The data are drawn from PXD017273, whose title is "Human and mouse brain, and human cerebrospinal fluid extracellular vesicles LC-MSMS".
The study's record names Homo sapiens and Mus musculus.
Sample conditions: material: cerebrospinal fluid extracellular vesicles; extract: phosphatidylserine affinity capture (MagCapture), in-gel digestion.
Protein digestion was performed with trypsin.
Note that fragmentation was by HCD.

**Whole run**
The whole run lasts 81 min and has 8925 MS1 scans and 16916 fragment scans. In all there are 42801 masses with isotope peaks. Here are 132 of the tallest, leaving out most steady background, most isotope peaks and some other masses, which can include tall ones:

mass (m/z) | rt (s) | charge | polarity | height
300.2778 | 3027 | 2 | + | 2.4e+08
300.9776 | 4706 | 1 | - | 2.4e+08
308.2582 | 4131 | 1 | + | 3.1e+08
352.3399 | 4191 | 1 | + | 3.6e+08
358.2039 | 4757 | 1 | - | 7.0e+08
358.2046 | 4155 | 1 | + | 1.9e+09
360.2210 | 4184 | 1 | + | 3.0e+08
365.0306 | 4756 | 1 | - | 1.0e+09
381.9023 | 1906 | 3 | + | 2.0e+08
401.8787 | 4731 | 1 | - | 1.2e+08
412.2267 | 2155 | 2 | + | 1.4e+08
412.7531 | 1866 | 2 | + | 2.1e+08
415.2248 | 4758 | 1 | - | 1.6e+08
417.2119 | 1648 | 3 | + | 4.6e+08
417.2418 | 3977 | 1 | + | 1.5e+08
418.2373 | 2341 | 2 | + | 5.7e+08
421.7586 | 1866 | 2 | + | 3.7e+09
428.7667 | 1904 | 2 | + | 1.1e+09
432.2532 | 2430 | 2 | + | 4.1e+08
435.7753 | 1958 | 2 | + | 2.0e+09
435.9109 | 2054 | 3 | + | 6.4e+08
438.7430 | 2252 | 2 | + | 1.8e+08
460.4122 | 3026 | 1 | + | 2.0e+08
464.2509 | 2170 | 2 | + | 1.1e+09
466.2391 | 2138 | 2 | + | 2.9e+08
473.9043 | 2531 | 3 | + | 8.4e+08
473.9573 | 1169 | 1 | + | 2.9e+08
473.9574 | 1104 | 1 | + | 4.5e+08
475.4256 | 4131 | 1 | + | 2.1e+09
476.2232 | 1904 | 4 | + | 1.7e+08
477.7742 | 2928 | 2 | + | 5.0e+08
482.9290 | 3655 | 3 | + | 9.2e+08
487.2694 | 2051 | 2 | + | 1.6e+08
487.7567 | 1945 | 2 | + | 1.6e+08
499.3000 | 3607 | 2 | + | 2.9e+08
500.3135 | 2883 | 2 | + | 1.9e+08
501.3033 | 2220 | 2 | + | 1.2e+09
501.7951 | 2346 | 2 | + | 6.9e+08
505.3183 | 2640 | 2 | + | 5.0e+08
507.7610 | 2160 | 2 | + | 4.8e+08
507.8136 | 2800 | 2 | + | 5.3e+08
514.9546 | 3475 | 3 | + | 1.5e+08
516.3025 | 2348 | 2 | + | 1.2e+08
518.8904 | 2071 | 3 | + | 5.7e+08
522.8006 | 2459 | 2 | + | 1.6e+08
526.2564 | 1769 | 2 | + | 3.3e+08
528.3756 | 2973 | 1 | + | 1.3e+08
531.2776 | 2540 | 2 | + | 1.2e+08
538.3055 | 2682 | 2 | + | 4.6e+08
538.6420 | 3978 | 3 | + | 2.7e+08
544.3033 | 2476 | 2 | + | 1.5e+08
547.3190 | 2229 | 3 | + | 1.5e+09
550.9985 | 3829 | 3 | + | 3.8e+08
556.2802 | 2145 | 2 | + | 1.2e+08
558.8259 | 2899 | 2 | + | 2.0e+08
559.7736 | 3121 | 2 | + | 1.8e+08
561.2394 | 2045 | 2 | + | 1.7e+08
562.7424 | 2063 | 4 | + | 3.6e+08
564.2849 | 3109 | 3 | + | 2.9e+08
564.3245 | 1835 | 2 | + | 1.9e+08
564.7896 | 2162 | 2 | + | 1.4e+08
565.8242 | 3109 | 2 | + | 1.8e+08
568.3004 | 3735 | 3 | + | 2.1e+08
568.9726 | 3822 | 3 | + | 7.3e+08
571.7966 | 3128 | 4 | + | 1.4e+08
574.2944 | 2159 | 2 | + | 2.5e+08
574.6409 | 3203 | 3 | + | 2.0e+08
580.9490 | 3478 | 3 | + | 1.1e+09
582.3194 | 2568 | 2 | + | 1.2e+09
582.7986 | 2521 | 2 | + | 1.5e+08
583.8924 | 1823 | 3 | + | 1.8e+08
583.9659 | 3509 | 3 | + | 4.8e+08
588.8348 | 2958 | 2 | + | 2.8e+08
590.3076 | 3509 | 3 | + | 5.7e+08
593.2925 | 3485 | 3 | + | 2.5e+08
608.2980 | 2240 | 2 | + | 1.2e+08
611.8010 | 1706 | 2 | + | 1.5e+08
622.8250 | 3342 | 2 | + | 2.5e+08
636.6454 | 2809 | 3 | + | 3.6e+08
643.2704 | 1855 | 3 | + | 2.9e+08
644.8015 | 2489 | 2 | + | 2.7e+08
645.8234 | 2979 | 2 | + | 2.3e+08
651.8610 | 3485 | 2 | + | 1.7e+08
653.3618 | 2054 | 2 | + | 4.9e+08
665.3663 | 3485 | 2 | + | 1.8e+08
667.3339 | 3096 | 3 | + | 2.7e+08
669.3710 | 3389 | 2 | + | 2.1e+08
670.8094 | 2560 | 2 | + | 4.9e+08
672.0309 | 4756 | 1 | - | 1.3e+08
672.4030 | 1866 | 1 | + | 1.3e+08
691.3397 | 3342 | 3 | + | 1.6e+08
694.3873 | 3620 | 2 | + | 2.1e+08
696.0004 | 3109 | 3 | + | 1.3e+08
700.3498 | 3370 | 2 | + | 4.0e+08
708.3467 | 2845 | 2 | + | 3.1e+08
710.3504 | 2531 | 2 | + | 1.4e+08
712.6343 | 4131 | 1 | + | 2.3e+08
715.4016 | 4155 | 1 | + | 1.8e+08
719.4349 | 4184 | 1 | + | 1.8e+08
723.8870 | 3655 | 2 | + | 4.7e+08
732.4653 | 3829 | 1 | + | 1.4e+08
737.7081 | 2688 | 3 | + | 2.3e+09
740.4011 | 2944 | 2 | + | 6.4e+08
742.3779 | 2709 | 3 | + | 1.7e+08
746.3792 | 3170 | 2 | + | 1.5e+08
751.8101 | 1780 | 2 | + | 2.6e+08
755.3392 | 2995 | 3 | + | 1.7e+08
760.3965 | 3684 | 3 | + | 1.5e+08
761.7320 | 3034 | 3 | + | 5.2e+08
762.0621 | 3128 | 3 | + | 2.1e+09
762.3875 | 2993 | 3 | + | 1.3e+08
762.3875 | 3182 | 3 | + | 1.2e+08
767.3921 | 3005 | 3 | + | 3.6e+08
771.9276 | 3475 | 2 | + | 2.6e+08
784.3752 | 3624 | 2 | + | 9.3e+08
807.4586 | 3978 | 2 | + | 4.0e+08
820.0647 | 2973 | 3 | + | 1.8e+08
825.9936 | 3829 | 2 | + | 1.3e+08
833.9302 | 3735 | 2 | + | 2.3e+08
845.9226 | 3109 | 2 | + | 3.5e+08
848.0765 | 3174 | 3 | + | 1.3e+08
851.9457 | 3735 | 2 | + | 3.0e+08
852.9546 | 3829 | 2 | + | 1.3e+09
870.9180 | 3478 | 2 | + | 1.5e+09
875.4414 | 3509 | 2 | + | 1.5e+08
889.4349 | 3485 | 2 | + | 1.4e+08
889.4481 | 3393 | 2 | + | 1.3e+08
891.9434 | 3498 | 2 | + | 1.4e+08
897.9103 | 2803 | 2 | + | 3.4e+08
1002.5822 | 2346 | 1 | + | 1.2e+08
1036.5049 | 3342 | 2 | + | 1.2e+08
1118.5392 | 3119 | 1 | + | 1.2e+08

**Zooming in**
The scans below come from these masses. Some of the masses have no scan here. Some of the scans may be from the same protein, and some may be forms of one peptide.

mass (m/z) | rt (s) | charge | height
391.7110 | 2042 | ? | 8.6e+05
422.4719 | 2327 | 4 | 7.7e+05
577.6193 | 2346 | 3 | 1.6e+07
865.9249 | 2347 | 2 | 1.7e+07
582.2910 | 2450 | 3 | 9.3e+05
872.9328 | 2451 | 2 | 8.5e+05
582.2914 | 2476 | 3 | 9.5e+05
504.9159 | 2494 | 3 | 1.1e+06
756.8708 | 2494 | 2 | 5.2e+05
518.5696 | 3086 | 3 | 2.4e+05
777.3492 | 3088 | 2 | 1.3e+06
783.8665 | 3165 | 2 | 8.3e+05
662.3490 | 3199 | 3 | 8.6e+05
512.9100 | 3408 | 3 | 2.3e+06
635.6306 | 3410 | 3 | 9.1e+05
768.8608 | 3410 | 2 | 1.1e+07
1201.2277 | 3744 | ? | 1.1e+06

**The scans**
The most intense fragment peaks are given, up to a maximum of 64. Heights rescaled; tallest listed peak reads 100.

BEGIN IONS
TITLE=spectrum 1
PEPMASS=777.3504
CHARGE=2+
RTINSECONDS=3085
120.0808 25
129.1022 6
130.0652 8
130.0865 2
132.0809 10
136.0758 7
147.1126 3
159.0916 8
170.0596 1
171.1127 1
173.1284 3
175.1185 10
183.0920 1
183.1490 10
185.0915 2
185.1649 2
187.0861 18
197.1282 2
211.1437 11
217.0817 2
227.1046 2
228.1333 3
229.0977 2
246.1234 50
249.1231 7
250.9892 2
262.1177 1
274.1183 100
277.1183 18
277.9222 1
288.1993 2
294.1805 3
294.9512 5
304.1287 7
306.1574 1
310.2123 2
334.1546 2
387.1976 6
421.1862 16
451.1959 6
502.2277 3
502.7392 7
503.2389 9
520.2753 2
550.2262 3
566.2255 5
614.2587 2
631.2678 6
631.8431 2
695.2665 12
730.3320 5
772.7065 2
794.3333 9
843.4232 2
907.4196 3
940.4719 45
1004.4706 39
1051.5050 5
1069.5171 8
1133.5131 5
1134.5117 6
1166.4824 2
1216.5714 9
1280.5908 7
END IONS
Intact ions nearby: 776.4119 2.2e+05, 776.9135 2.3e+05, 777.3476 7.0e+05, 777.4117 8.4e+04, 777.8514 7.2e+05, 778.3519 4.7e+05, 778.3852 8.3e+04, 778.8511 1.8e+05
Top candidate: SWFEPLVEDM(ox)Q(deam)R (confident)
Fragment matches:
ion	m/z
y(1)+	175.1185
y(3)+	451.1959
y(4)+	566.2255
y(5)+	695.2665
y(6)+	794.3333
y(7)+	907.4196
y(8)+	1004.4706
y(8)++	502.7392
y(9)+	1133.5131
y(10)+	1280.5908
b(2)+	274.1183
b(3)+	421.1862
b(4)+	550.2262
y(3)-CH4SO+	387.1976
y(4)-CH4SO+	502.2277
y(5)-CH4SO+	631.2678
y(6)-CH4SO+	730.3320
y(7)-CH4SO+	843.4232
y(8)-CH4SO+	940.4719
y(9)-CH4SO+	1069.5171
a(2)+	246.1234
internal PL-CO	183.1490
internal PL	211.1437
internal EP	227.1046
internal FE-CO	249.1231
internal FE	277.1183
internal WF-CO	306.1574
internal PLV	310.2123
internal WF	334.1546
imm. F	120.0808
imm. W	159.0916
y(8)++ isotope	503.2389
y(9)+ isotope	1134.5117

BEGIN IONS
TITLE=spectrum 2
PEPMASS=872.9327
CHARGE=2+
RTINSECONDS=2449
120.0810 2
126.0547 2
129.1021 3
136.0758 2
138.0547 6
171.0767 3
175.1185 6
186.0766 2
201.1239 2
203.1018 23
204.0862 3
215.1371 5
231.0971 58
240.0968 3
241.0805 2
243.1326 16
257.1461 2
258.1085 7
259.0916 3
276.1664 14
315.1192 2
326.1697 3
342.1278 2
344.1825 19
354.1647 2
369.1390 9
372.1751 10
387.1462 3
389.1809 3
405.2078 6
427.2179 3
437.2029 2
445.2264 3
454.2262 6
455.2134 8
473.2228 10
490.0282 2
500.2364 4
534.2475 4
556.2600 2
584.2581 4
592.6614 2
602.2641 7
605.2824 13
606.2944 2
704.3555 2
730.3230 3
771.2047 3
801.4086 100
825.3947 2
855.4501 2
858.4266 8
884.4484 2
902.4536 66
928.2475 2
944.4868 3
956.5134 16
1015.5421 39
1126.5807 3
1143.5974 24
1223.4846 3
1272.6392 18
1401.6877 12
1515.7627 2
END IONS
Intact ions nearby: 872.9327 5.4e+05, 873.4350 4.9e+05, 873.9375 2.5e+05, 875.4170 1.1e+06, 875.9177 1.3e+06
Top candidate: SE(me)LEEQLTPVAEETR (probable)
Fragment matches:
ion	m/z
y(1)+	175.1185
y(2)+	276.1664
y(3)+	405.2078
y(4)+	534.2475
y(5)+	605.2824
y(6)+	704.3555
y(7)+	801.4086
y(8)+	902.4536
y(9)+	1015.5421
y(10)+	1143.5974
y(11)+	1272.6392
y(12)+	1401.6877
b(2)+	231.0971
b(3)+	344.1825
b(4)+	473.2228
b(5)+	602.2641
b(6)+	730.3230
y(8)-H2O+	884.4484
y(10)-NH3+	1126.5807
b(3)-H2O+	326.1697
b(4)-H2O+	455.2134
b(5)-H2O+	584.2581
b(7)-H2O+	825.3947
a(2)+	203.1018
a(4)+	445.2264
internal LT	215.1371
internal EQ-H2O	240.0968
internal EE-H2O	241.0805
internal LE	243.1326
internal EQ	258.1085
internal EE	259.0916
internal LEE-H2O	354.1647
internal LEE	372.1751
internal LEEQ	500.2364

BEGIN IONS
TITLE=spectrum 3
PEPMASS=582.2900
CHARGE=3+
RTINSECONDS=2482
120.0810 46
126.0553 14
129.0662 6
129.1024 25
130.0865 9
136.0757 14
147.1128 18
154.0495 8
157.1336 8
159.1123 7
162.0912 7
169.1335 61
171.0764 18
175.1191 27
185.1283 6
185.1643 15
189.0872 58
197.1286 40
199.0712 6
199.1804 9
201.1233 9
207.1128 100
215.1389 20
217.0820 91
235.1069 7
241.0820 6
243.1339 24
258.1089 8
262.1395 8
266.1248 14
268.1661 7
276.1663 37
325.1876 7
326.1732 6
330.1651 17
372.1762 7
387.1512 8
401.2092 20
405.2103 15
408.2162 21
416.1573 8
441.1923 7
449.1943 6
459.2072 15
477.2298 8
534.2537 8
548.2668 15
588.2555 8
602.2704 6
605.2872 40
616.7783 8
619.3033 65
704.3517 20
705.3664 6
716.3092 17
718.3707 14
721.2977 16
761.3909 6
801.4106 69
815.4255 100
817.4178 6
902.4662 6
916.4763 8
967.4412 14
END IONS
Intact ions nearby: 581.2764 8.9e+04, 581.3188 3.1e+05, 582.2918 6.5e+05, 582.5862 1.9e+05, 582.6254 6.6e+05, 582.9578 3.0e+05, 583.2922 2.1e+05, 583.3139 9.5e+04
Same neutral mass as scan 2, at another charge. A modification may sit on another residue here, which would move the fragments between the two sites. Shared peaks include scan 2's y(1)+, y(2)+ and y(3)+.
Top candidate: SELEEQLTPVAE(me)ETR (likely); SELEEQLTPVAEE(me)TR (unlikely)
Positional isomers that this scan does not fully resolve.
Fragment matches for the leading candidate:
ion	m/z
y(1)+	175.1191
y(2)+	276.1663
y(3)+	405.2103
y(4)+	548.2668
y(5)+	619.3033
y(6)+	718.3707
y(7)+	815.4255
y(7)++	408.2162
y(8)+	916.4763
b(2)+	217.0820
b(3)+	330.1651
b(4)+	459.2072
b(5)+	588.2555
b(6)+	716.3092
y(4)-NH3++	266.1248
b(2)-H2O+	199.0712
b(4)-H2O+	441.1923
a(2)+	189.0872
internal PV-CO	169.1335
internal PV	197.1286
internal LT	215.1389
internal EL	243.1339
internal EQ	258.1089
internal PVA	268.1661
internal ELE	372.1762
internal EEQ	387.1512

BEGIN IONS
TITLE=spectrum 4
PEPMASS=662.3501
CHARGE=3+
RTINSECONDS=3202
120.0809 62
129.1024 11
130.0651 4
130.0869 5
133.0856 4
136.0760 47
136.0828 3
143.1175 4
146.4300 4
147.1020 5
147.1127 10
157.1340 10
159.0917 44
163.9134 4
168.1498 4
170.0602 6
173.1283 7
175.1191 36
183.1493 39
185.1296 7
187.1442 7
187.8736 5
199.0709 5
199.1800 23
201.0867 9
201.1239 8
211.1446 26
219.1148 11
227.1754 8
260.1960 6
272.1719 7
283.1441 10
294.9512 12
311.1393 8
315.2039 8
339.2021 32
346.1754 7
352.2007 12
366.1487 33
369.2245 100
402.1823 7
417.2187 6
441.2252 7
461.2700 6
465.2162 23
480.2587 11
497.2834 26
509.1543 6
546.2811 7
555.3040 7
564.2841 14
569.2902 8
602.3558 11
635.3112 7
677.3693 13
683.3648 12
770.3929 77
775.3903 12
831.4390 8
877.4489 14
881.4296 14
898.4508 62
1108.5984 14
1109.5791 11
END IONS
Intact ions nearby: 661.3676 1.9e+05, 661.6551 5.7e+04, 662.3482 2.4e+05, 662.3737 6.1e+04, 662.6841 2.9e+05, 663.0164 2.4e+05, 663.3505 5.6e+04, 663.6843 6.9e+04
Top candidate: FAM(ox)VVIAEPLQSWQPPR (confident)
Fragment matches:
ion	m/z
y(1)+	175.1191
y(2)+	272.1719
y(3)+	369.2245
y(4)+	497.2834
y(5)+	683.3648
y(6)+	770.3929
y(7)+	898.4508
y(9)+	1108.5984
b(2)+	219.1148
b(3)+	366.1487
b(4)+	465.2162
b(5)+	564.2841
b(6)+	677.3693
b(8)+	877.4489
y(3)-NH3+	352.2007
y(4)-NH3+	480.2587
y(7)-NH3+	881.4296
internal IA-CO	157.1340
internal PL-CO	183.1493
internal IA	185.1296
internal AE	201.0867
internal PL	211.1446
internal PLQ	339.2021
internal AM(ox)VV	417.2187
imm. F	120.0809
imm. W	159.0917

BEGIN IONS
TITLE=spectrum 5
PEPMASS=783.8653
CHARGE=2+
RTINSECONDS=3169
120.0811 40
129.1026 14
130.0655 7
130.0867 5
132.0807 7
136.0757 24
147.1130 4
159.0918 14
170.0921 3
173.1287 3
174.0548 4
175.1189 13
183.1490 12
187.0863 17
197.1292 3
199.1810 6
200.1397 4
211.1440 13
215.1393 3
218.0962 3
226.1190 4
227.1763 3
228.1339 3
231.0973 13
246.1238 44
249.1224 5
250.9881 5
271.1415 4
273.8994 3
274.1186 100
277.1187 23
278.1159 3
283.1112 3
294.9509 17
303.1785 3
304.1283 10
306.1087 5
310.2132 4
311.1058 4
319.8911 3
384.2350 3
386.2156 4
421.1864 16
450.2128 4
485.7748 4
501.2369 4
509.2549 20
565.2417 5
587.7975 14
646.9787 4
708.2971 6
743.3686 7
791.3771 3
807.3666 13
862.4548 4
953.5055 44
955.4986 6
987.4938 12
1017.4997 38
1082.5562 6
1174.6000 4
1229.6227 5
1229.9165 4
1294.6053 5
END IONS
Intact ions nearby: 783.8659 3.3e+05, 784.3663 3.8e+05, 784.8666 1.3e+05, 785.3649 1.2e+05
Relative to scan 1, this peptide measures about 13.03 Da heavier. Shared peaks include scan 1's b(2)+, b(3)+ and y(1)+. Shifted by that mass, divided by the ion's charge: that scan's y(5)+ to 708.2971, y(6)+ to 807.3666, y(8)+ to 1017.4997, y(8)++ to 509.2549.
Top candidate: SWFEPLVE(me)DM(ox)QR (probable)
Fragment matches:
ion	m/z
y(1)+	175.1189
y(2)+	303.1785
y(3)+	450.2128
y(4)+	565.2417
y(5)+	708.2971
y(6)+	807.3666
y(8)+	1017.4997
y(8)++	509.2549
b(2)+	274.1186
b(3)+	421.1864
y(3)-CH4SO+	386.2156
y(6)-CH4SO+	743.3686
y(8)-CH4SO+	953.5055
y(10)-CH4SO+	1229.6227
a(2)+	246.1238
internal PL-CO	183.1490
internal PL	211.1440
internal FE-CO	249.1224
internal FE	277.1187
internal PLV	310.2132
imm. F	120.0811
imm. W	159.0918

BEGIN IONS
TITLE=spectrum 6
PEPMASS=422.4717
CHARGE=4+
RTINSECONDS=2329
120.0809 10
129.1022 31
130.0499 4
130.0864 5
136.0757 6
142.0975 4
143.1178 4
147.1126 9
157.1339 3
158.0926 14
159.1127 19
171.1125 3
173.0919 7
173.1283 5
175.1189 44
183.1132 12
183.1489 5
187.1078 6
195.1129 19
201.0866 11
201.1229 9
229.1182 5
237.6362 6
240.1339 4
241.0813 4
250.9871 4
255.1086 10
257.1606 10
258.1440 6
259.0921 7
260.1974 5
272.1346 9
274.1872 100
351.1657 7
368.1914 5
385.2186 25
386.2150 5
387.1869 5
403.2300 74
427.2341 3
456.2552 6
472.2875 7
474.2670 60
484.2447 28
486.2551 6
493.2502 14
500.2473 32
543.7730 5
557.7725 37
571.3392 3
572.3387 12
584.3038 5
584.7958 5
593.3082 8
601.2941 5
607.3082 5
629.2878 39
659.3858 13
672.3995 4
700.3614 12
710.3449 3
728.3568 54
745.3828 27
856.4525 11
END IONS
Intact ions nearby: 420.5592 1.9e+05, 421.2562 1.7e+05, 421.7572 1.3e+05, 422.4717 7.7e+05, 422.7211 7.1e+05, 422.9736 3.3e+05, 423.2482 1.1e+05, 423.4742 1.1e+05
Top candidate: DRLDEVKEQ(deam)VAEVR (confident)
Fragment matches:
ion	m/z
y(1)+	175.1189
y(2)+	274.1872
y(3)+	403.2300
y(4)+	474.2670
y(4)++	237.6362
b(2)+	272.1346
b(3)+	385.2186
b(4)+	500.2473
b(5)+	629.2878
b(6)+	728.3568
b(7)+	856.4525
b(8)++	493.2502
b(9)++	557.7725
b(10)++	607.3082
y(1)-NH3+	158.0926
y(2)-NH3+	257.1606
y(4)-H2O+	456.2552
b(2)-NH3+	255.1086
b(3)-NH3+	368.1914
b(6)-H2O+	710.3449
b(8)-H2O++	484.2447
a(5)+	601.2941
a(6)+	700.3614
internal VA-CO	143.1178
internal VA	171.1125
internal AE-CO	173.0919
internal AE	201.0866
internal LD-CO	201.1229
internal LD	229.1182
internal KE-H2O	240.1339
internal EQ(deam)-H2O	241.0813
internal KE	258.1440
internal EQ(deam)	259.0921
internal KEQ(deam)	387.1869
internal EVKE	486.2551

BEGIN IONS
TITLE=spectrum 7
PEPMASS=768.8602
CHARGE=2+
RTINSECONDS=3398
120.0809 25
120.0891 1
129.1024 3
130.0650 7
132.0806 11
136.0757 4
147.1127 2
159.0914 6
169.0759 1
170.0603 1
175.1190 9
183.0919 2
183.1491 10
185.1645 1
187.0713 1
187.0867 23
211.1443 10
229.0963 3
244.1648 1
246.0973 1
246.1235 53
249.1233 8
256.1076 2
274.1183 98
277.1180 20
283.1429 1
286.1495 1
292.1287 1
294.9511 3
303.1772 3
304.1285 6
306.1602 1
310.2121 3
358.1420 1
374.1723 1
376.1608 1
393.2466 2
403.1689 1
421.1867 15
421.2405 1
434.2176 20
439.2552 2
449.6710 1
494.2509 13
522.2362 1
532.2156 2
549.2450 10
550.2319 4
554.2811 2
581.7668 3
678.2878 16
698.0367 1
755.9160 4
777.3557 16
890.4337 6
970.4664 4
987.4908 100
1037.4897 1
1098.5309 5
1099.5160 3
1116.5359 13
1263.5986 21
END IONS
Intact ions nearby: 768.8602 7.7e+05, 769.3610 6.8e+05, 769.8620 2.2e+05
Against scan 1, this peptide measures about 16.98 Da lighter. Recurring here: that scan's b(2)+, b(3)+, b(4)+ and y(1)+. Shifted by that mass: that scan's y(3)+ to 434.2176, y(4)+ to 549.2450, y(5)+ to 678.2878, y(6)+ to 777.3557, y(7)+ to 890.4337.
Top candidate: SWFEPLVEDMQR (confident)
Fragment matches:
ion	m/z
y(1)+	175.1190
y(2)+	303.1772
y(3)+	434.2176
y(4)+	549.2450
y(5)+	678.2878
y(6)+	777.3557
y(7)+	890.4337
y(8)+	987.4908
y(8)++	494.2509
y(9)+	1116.5359
y(10)+	1263.5986
b(2)+	274.1183
b(3)+	421.1867
b(4)+	550.2319
y(2)-NH3+	286.1495
y(9)-H2O+	1098.5309
y(9)-NH3+	1099.5160
b(2)-H2O+	256.1076
b(4)-H2O+	532.2156
b(8)-H2O+	970.4664
a(2)+	246.1235
a(4)+	522.2362
internal PL-CO	183.1491
internal PL	211.1443
internal FE-CO	249.1233
internal FE	277.1180
internal PLV	310.2121
internal FEP	374.1723
internal EPLV	439.2552
internal PLVED	554.2811
imm. F	120.0809
imm. W	159.0914

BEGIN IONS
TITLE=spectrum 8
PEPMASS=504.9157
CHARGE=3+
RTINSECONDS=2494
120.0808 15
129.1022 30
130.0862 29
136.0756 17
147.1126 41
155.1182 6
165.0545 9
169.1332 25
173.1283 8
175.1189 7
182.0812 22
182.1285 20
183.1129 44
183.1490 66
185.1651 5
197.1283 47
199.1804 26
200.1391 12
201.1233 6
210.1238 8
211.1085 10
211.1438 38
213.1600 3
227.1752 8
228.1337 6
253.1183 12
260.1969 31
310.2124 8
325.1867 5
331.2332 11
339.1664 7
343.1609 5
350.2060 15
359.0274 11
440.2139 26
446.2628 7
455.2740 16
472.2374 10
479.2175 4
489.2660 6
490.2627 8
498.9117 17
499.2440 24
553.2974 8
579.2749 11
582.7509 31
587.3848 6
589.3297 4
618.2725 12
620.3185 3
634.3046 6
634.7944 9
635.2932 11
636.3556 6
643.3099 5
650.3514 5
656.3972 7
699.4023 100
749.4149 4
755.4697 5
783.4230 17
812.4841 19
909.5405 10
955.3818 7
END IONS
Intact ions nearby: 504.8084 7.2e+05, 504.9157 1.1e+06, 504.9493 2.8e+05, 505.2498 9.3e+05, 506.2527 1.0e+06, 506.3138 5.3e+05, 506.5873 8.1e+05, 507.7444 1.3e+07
Top candidate: QVQSLTC(cam)EVDALK with a sodium ion in place of a proton (+21.982 Da) (unlocalised) (probable)
Fragment matches:
ion	m/z
y(1)+	147.1126
y(2)+	260.1969
y(3)+	331.2332
y(4)+	446.2628
y(8)++	479.2175
y(10)++	579.2749
y(11)++	643.3099
b(2)+	228.1337
y(1)-H2O+	129.1022
y(1)-NH3+	130.0862
y(11)-H2O++	634.3046
y(11)-NH3++	634.7944
b(2)-H2O+	210.1238
b(2)-NH3+	211.1085
b(3)-NH3+	339.1664
a(2)+	200.1391
precursor-H2O+++	498.9117
precursor-NH3+++	499.2440
y(11)-NH3++ isotope	635.2932

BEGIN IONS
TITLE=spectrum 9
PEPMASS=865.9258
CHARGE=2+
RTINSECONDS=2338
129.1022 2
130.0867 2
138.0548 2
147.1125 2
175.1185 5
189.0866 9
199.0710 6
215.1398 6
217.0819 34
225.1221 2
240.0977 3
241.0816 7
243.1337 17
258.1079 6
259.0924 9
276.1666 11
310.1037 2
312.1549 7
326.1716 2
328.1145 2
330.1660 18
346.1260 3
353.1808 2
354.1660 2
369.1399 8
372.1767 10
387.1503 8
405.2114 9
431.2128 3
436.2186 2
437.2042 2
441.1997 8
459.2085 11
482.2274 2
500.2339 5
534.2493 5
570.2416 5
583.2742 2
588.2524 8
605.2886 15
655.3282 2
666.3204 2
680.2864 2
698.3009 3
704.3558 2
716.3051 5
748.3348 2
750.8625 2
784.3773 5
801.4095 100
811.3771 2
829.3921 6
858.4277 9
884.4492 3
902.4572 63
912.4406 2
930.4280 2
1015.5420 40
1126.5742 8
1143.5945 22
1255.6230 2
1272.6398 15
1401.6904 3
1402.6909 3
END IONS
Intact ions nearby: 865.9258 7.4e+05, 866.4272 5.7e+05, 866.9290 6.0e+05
Against scan 2, this peptide measures about 14.01 Da lighter. The peaks in common include that scan's y(5)+, y(6)+, y(7)+, y(8)+, y(9)+, y(10)+, y(11)+ and y(12)+. Moved by the same mass: scan 2's b(2)+ to 217.0819, b(3)+ to 330.1660, b(4)+ to 459.2085, b(5)+ to 588.2524, b(6)+ to 716.3051.
Top candidate: SELEEQLTPVAEETR (confident)
Fragment matches:
ion	m/z
y(1)+	175.1185
y(2)+	276.1666
y(3)+	405.2114
y(4)+	534.2493
y(5)+	605.2886
y(6)+	704.3558
y(7)+	801.4095
y(8)+	902.4572
y(9)+	1015.5420
y(10)+	1143.5945
y(11)+	1272.6398
y(12)+	1401.6904
b(2)+	217.0819
b(3)+	330.1660
b(4)+	459.2085
b(5)+	588.2524
b(6)+	716.3051
b(7)+	829.3921
b(10)+	1126.5742
y(7)-NH3+	784.3773
y(8)-H2O+	884.4492
y(11)-NH3+	1255.6230
b(2)-H2O+	199.0710
b(3)-H2O+	312.1549
b(4)-H2O+	441.1997
b(5)-H2O+	570.2416
b(6)-H2O+	698.3009
b(7)-H2O+	811.3771
b(8)-H2O+	912.4406
a(2)+	189.0866
a(4)+	431.2128
internal LT	215.1398
internal EL-H2O	225.1221
internal EQ-H2O	240.0977
internal EE-H2O	241.0816
internal EL	243.1337
internal EQ	258.1079
internal EE	259.0924
internal ELE-H2O	354.1660
internal EEQ-H2O	369.1399
internal ELE	372.1767
internal EEQ	387.1503
internal LEEQ	500.2339
y(12)+ isotope	1402.6909

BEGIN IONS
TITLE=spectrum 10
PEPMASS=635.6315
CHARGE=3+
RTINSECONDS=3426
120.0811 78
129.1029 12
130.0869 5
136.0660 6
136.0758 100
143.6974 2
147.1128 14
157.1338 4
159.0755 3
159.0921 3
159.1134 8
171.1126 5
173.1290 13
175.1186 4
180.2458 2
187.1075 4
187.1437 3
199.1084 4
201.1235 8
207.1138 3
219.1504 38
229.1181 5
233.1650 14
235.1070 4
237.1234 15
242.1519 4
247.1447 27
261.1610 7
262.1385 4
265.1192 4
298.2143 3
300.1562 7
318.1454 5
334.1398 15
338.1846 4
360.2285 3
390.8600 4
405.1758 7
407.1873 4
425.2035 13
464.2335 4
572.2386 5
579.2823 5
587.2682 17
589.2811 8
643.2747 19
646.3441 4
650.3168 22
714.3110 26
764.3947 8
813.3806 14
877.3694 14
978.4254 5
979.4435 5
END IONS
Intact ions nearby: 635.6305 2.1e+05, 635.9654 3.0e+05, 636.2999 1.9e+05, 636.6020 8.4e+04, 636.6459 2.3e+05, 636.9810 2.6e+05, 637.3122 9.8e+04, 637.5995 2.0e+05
Top candidate: VFIGEFAYTYAAM(ox)YDK (confident)
Fragment matches:
ion	m/z
y(1)+	147.1128
y(2)+	262.1385
y(3)+	425.2035
y(4)+	572.2386
y(5)+	643.2747
y(6)+	714.3110
y(7)+	877.3694
y(8)+	978.4254
b(2)+	247.1447
b(3)+	360.2285
b(7)+	764.3947
y(1)-H2O+	129.1029
y(1)-NH3+	130.0869
y(3)-H2O+	407.1873
y(6)-CH4SO+	650.3168
y(7)-CH4SO+	813.3806
a(2)+	219.1504
internal IG	171.1126
internal AY-CO	207.1138
internal FI-CO	233.1650
internal AY	235.1070
internal YT-CO	237.1234
internal FI	261.1610
internal YT	265.1192
internal IGE	300.1562
internal GEF	334.1398
internal GEFA	405.1758
imm. F	120.0811
imm. Y	136.0758

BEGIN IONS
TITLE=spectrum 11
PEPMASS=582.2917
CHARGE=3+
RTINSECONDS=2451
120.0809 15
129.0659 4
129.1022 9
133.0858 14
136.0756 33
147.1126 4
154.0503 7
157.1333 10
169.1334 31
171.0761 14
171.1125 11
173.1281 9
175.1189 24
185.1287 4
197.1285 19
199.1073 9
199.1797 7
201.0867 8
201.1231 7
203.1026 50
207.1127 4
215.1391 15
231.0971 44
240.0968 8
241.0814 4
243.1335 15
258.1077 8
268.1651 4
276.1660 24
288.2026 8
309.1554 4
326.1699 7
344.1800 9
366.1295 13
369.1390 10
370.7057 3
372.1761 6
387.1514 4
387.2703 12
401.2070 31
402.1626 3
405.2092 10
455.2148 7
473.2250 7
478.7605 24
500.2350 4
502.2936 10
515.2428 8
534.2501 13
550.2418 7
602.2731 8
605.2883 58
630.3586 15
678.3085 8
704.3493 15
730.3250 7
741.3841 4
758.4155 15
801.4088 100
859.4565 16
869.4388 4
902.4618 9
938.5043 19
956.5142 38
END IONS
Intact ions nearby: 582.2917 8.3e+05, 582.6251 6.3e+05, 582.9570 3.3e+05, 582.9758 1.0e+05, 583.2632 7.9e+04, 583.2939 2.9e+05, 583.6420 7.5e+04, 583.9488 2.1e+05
Same neutral mass as scan 2, in a different charge state and at about the same time. Shared peaks include scan 2's y(1)+, y(2)+, y(3)+, y(4)+, y(5)+, y(6)+, y(7)+ and y(8)+.
Top candidate: SE(me)LEEQLTPVAEETR (probable)
Fragment matches:
ion	m/z
y(1)+	175.1189
y(2)+	276.1660
y(3)+	405.2092
y(4)+	534.2501
y(5)+	605.2883
y(6)+	704.3493
y(7)+	801.4088
y(7)++	401.2070
y(8)+	902.4618
b(2)+	231.0971
b(3)+	344.1800
b(4)+	473.2250
b(5)+	602.2731
b(6)+	730.3250
b(3)-H2O+	326.1699
b(4)-H2O+	455.2148
a(2)+	203.1026
internal PV-CO	169.1334
internal VA	171.1125
internal PV	197.1285
internal TP	199.1073
internal AE	201.0867
internal LT	215.1391
internal EQ-H2O	240.0968
internal LE	243.1335
internal EQ	258.1077
internal PVA	268.1651
internal EEQ-H2O	369.1390
internal LEE	372.1761
internal EEQ	387.1514
internal LEEQ	500.2350

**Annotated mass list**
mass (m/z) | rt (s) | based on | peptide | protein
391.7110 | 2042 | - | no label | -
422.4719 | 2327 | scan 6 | DRLDEVKEQ(deam)VAEVR | APOE
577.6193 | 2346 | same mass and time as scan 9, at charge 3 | SELEEQLTPVAEETR | APOE
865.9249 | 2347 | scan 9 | SELEEQLTPVAEETR | APOE
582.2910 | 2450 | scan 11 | SE(me)LEEQLTPVAEETR | APOE
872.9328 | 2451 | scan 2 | SE(me)LEEQLTPVAEETR | APOE
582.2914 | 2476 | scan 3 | SELEEQLTPVAE(me)ETR (site uncertain) | APOE
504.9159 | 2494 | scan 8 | QVQSLTC(cam)EVDALK with a sodium ion in place of a proton (+21.982 Da) (unlocalised) | VIM
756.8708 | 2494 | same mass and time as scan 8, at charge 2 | QVQSLTC(cam)EVDALK with a sodium ion in place of a proton (+21.982 Da) (unlocalised) | VIM
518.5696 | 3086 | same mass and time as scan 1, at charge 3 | SWFEPLVEDM(ox)Q(deam)R | APOE
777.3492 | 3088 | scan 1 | SWFEPLVEDM(ox)Q(deam)R | APOE
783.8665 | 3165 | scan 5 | SWFEPLVE(me)DM(ox)QR | APOE
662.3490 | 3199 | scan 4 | FAM(ox)VVIAEPLQSWQPPR | PLXNB2
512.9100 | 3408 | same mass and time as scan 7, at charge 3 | SWFEPLVEDMQR | APOE
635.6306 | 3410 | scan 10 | VFIGEFAYTYAAM(ox)YDK | NQO1
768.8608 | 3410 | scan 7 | SWFEPLVEDMQR | APOE
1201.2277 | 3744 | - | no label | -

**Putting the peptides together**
- Scans 1, 2, 3, 5, 6, 7, 9 and 11: 3 peptides of Apolipoprotein E (APOE, P02649). These scans cover residues 94-108, 245-258 and 281-292 of its 317 residues.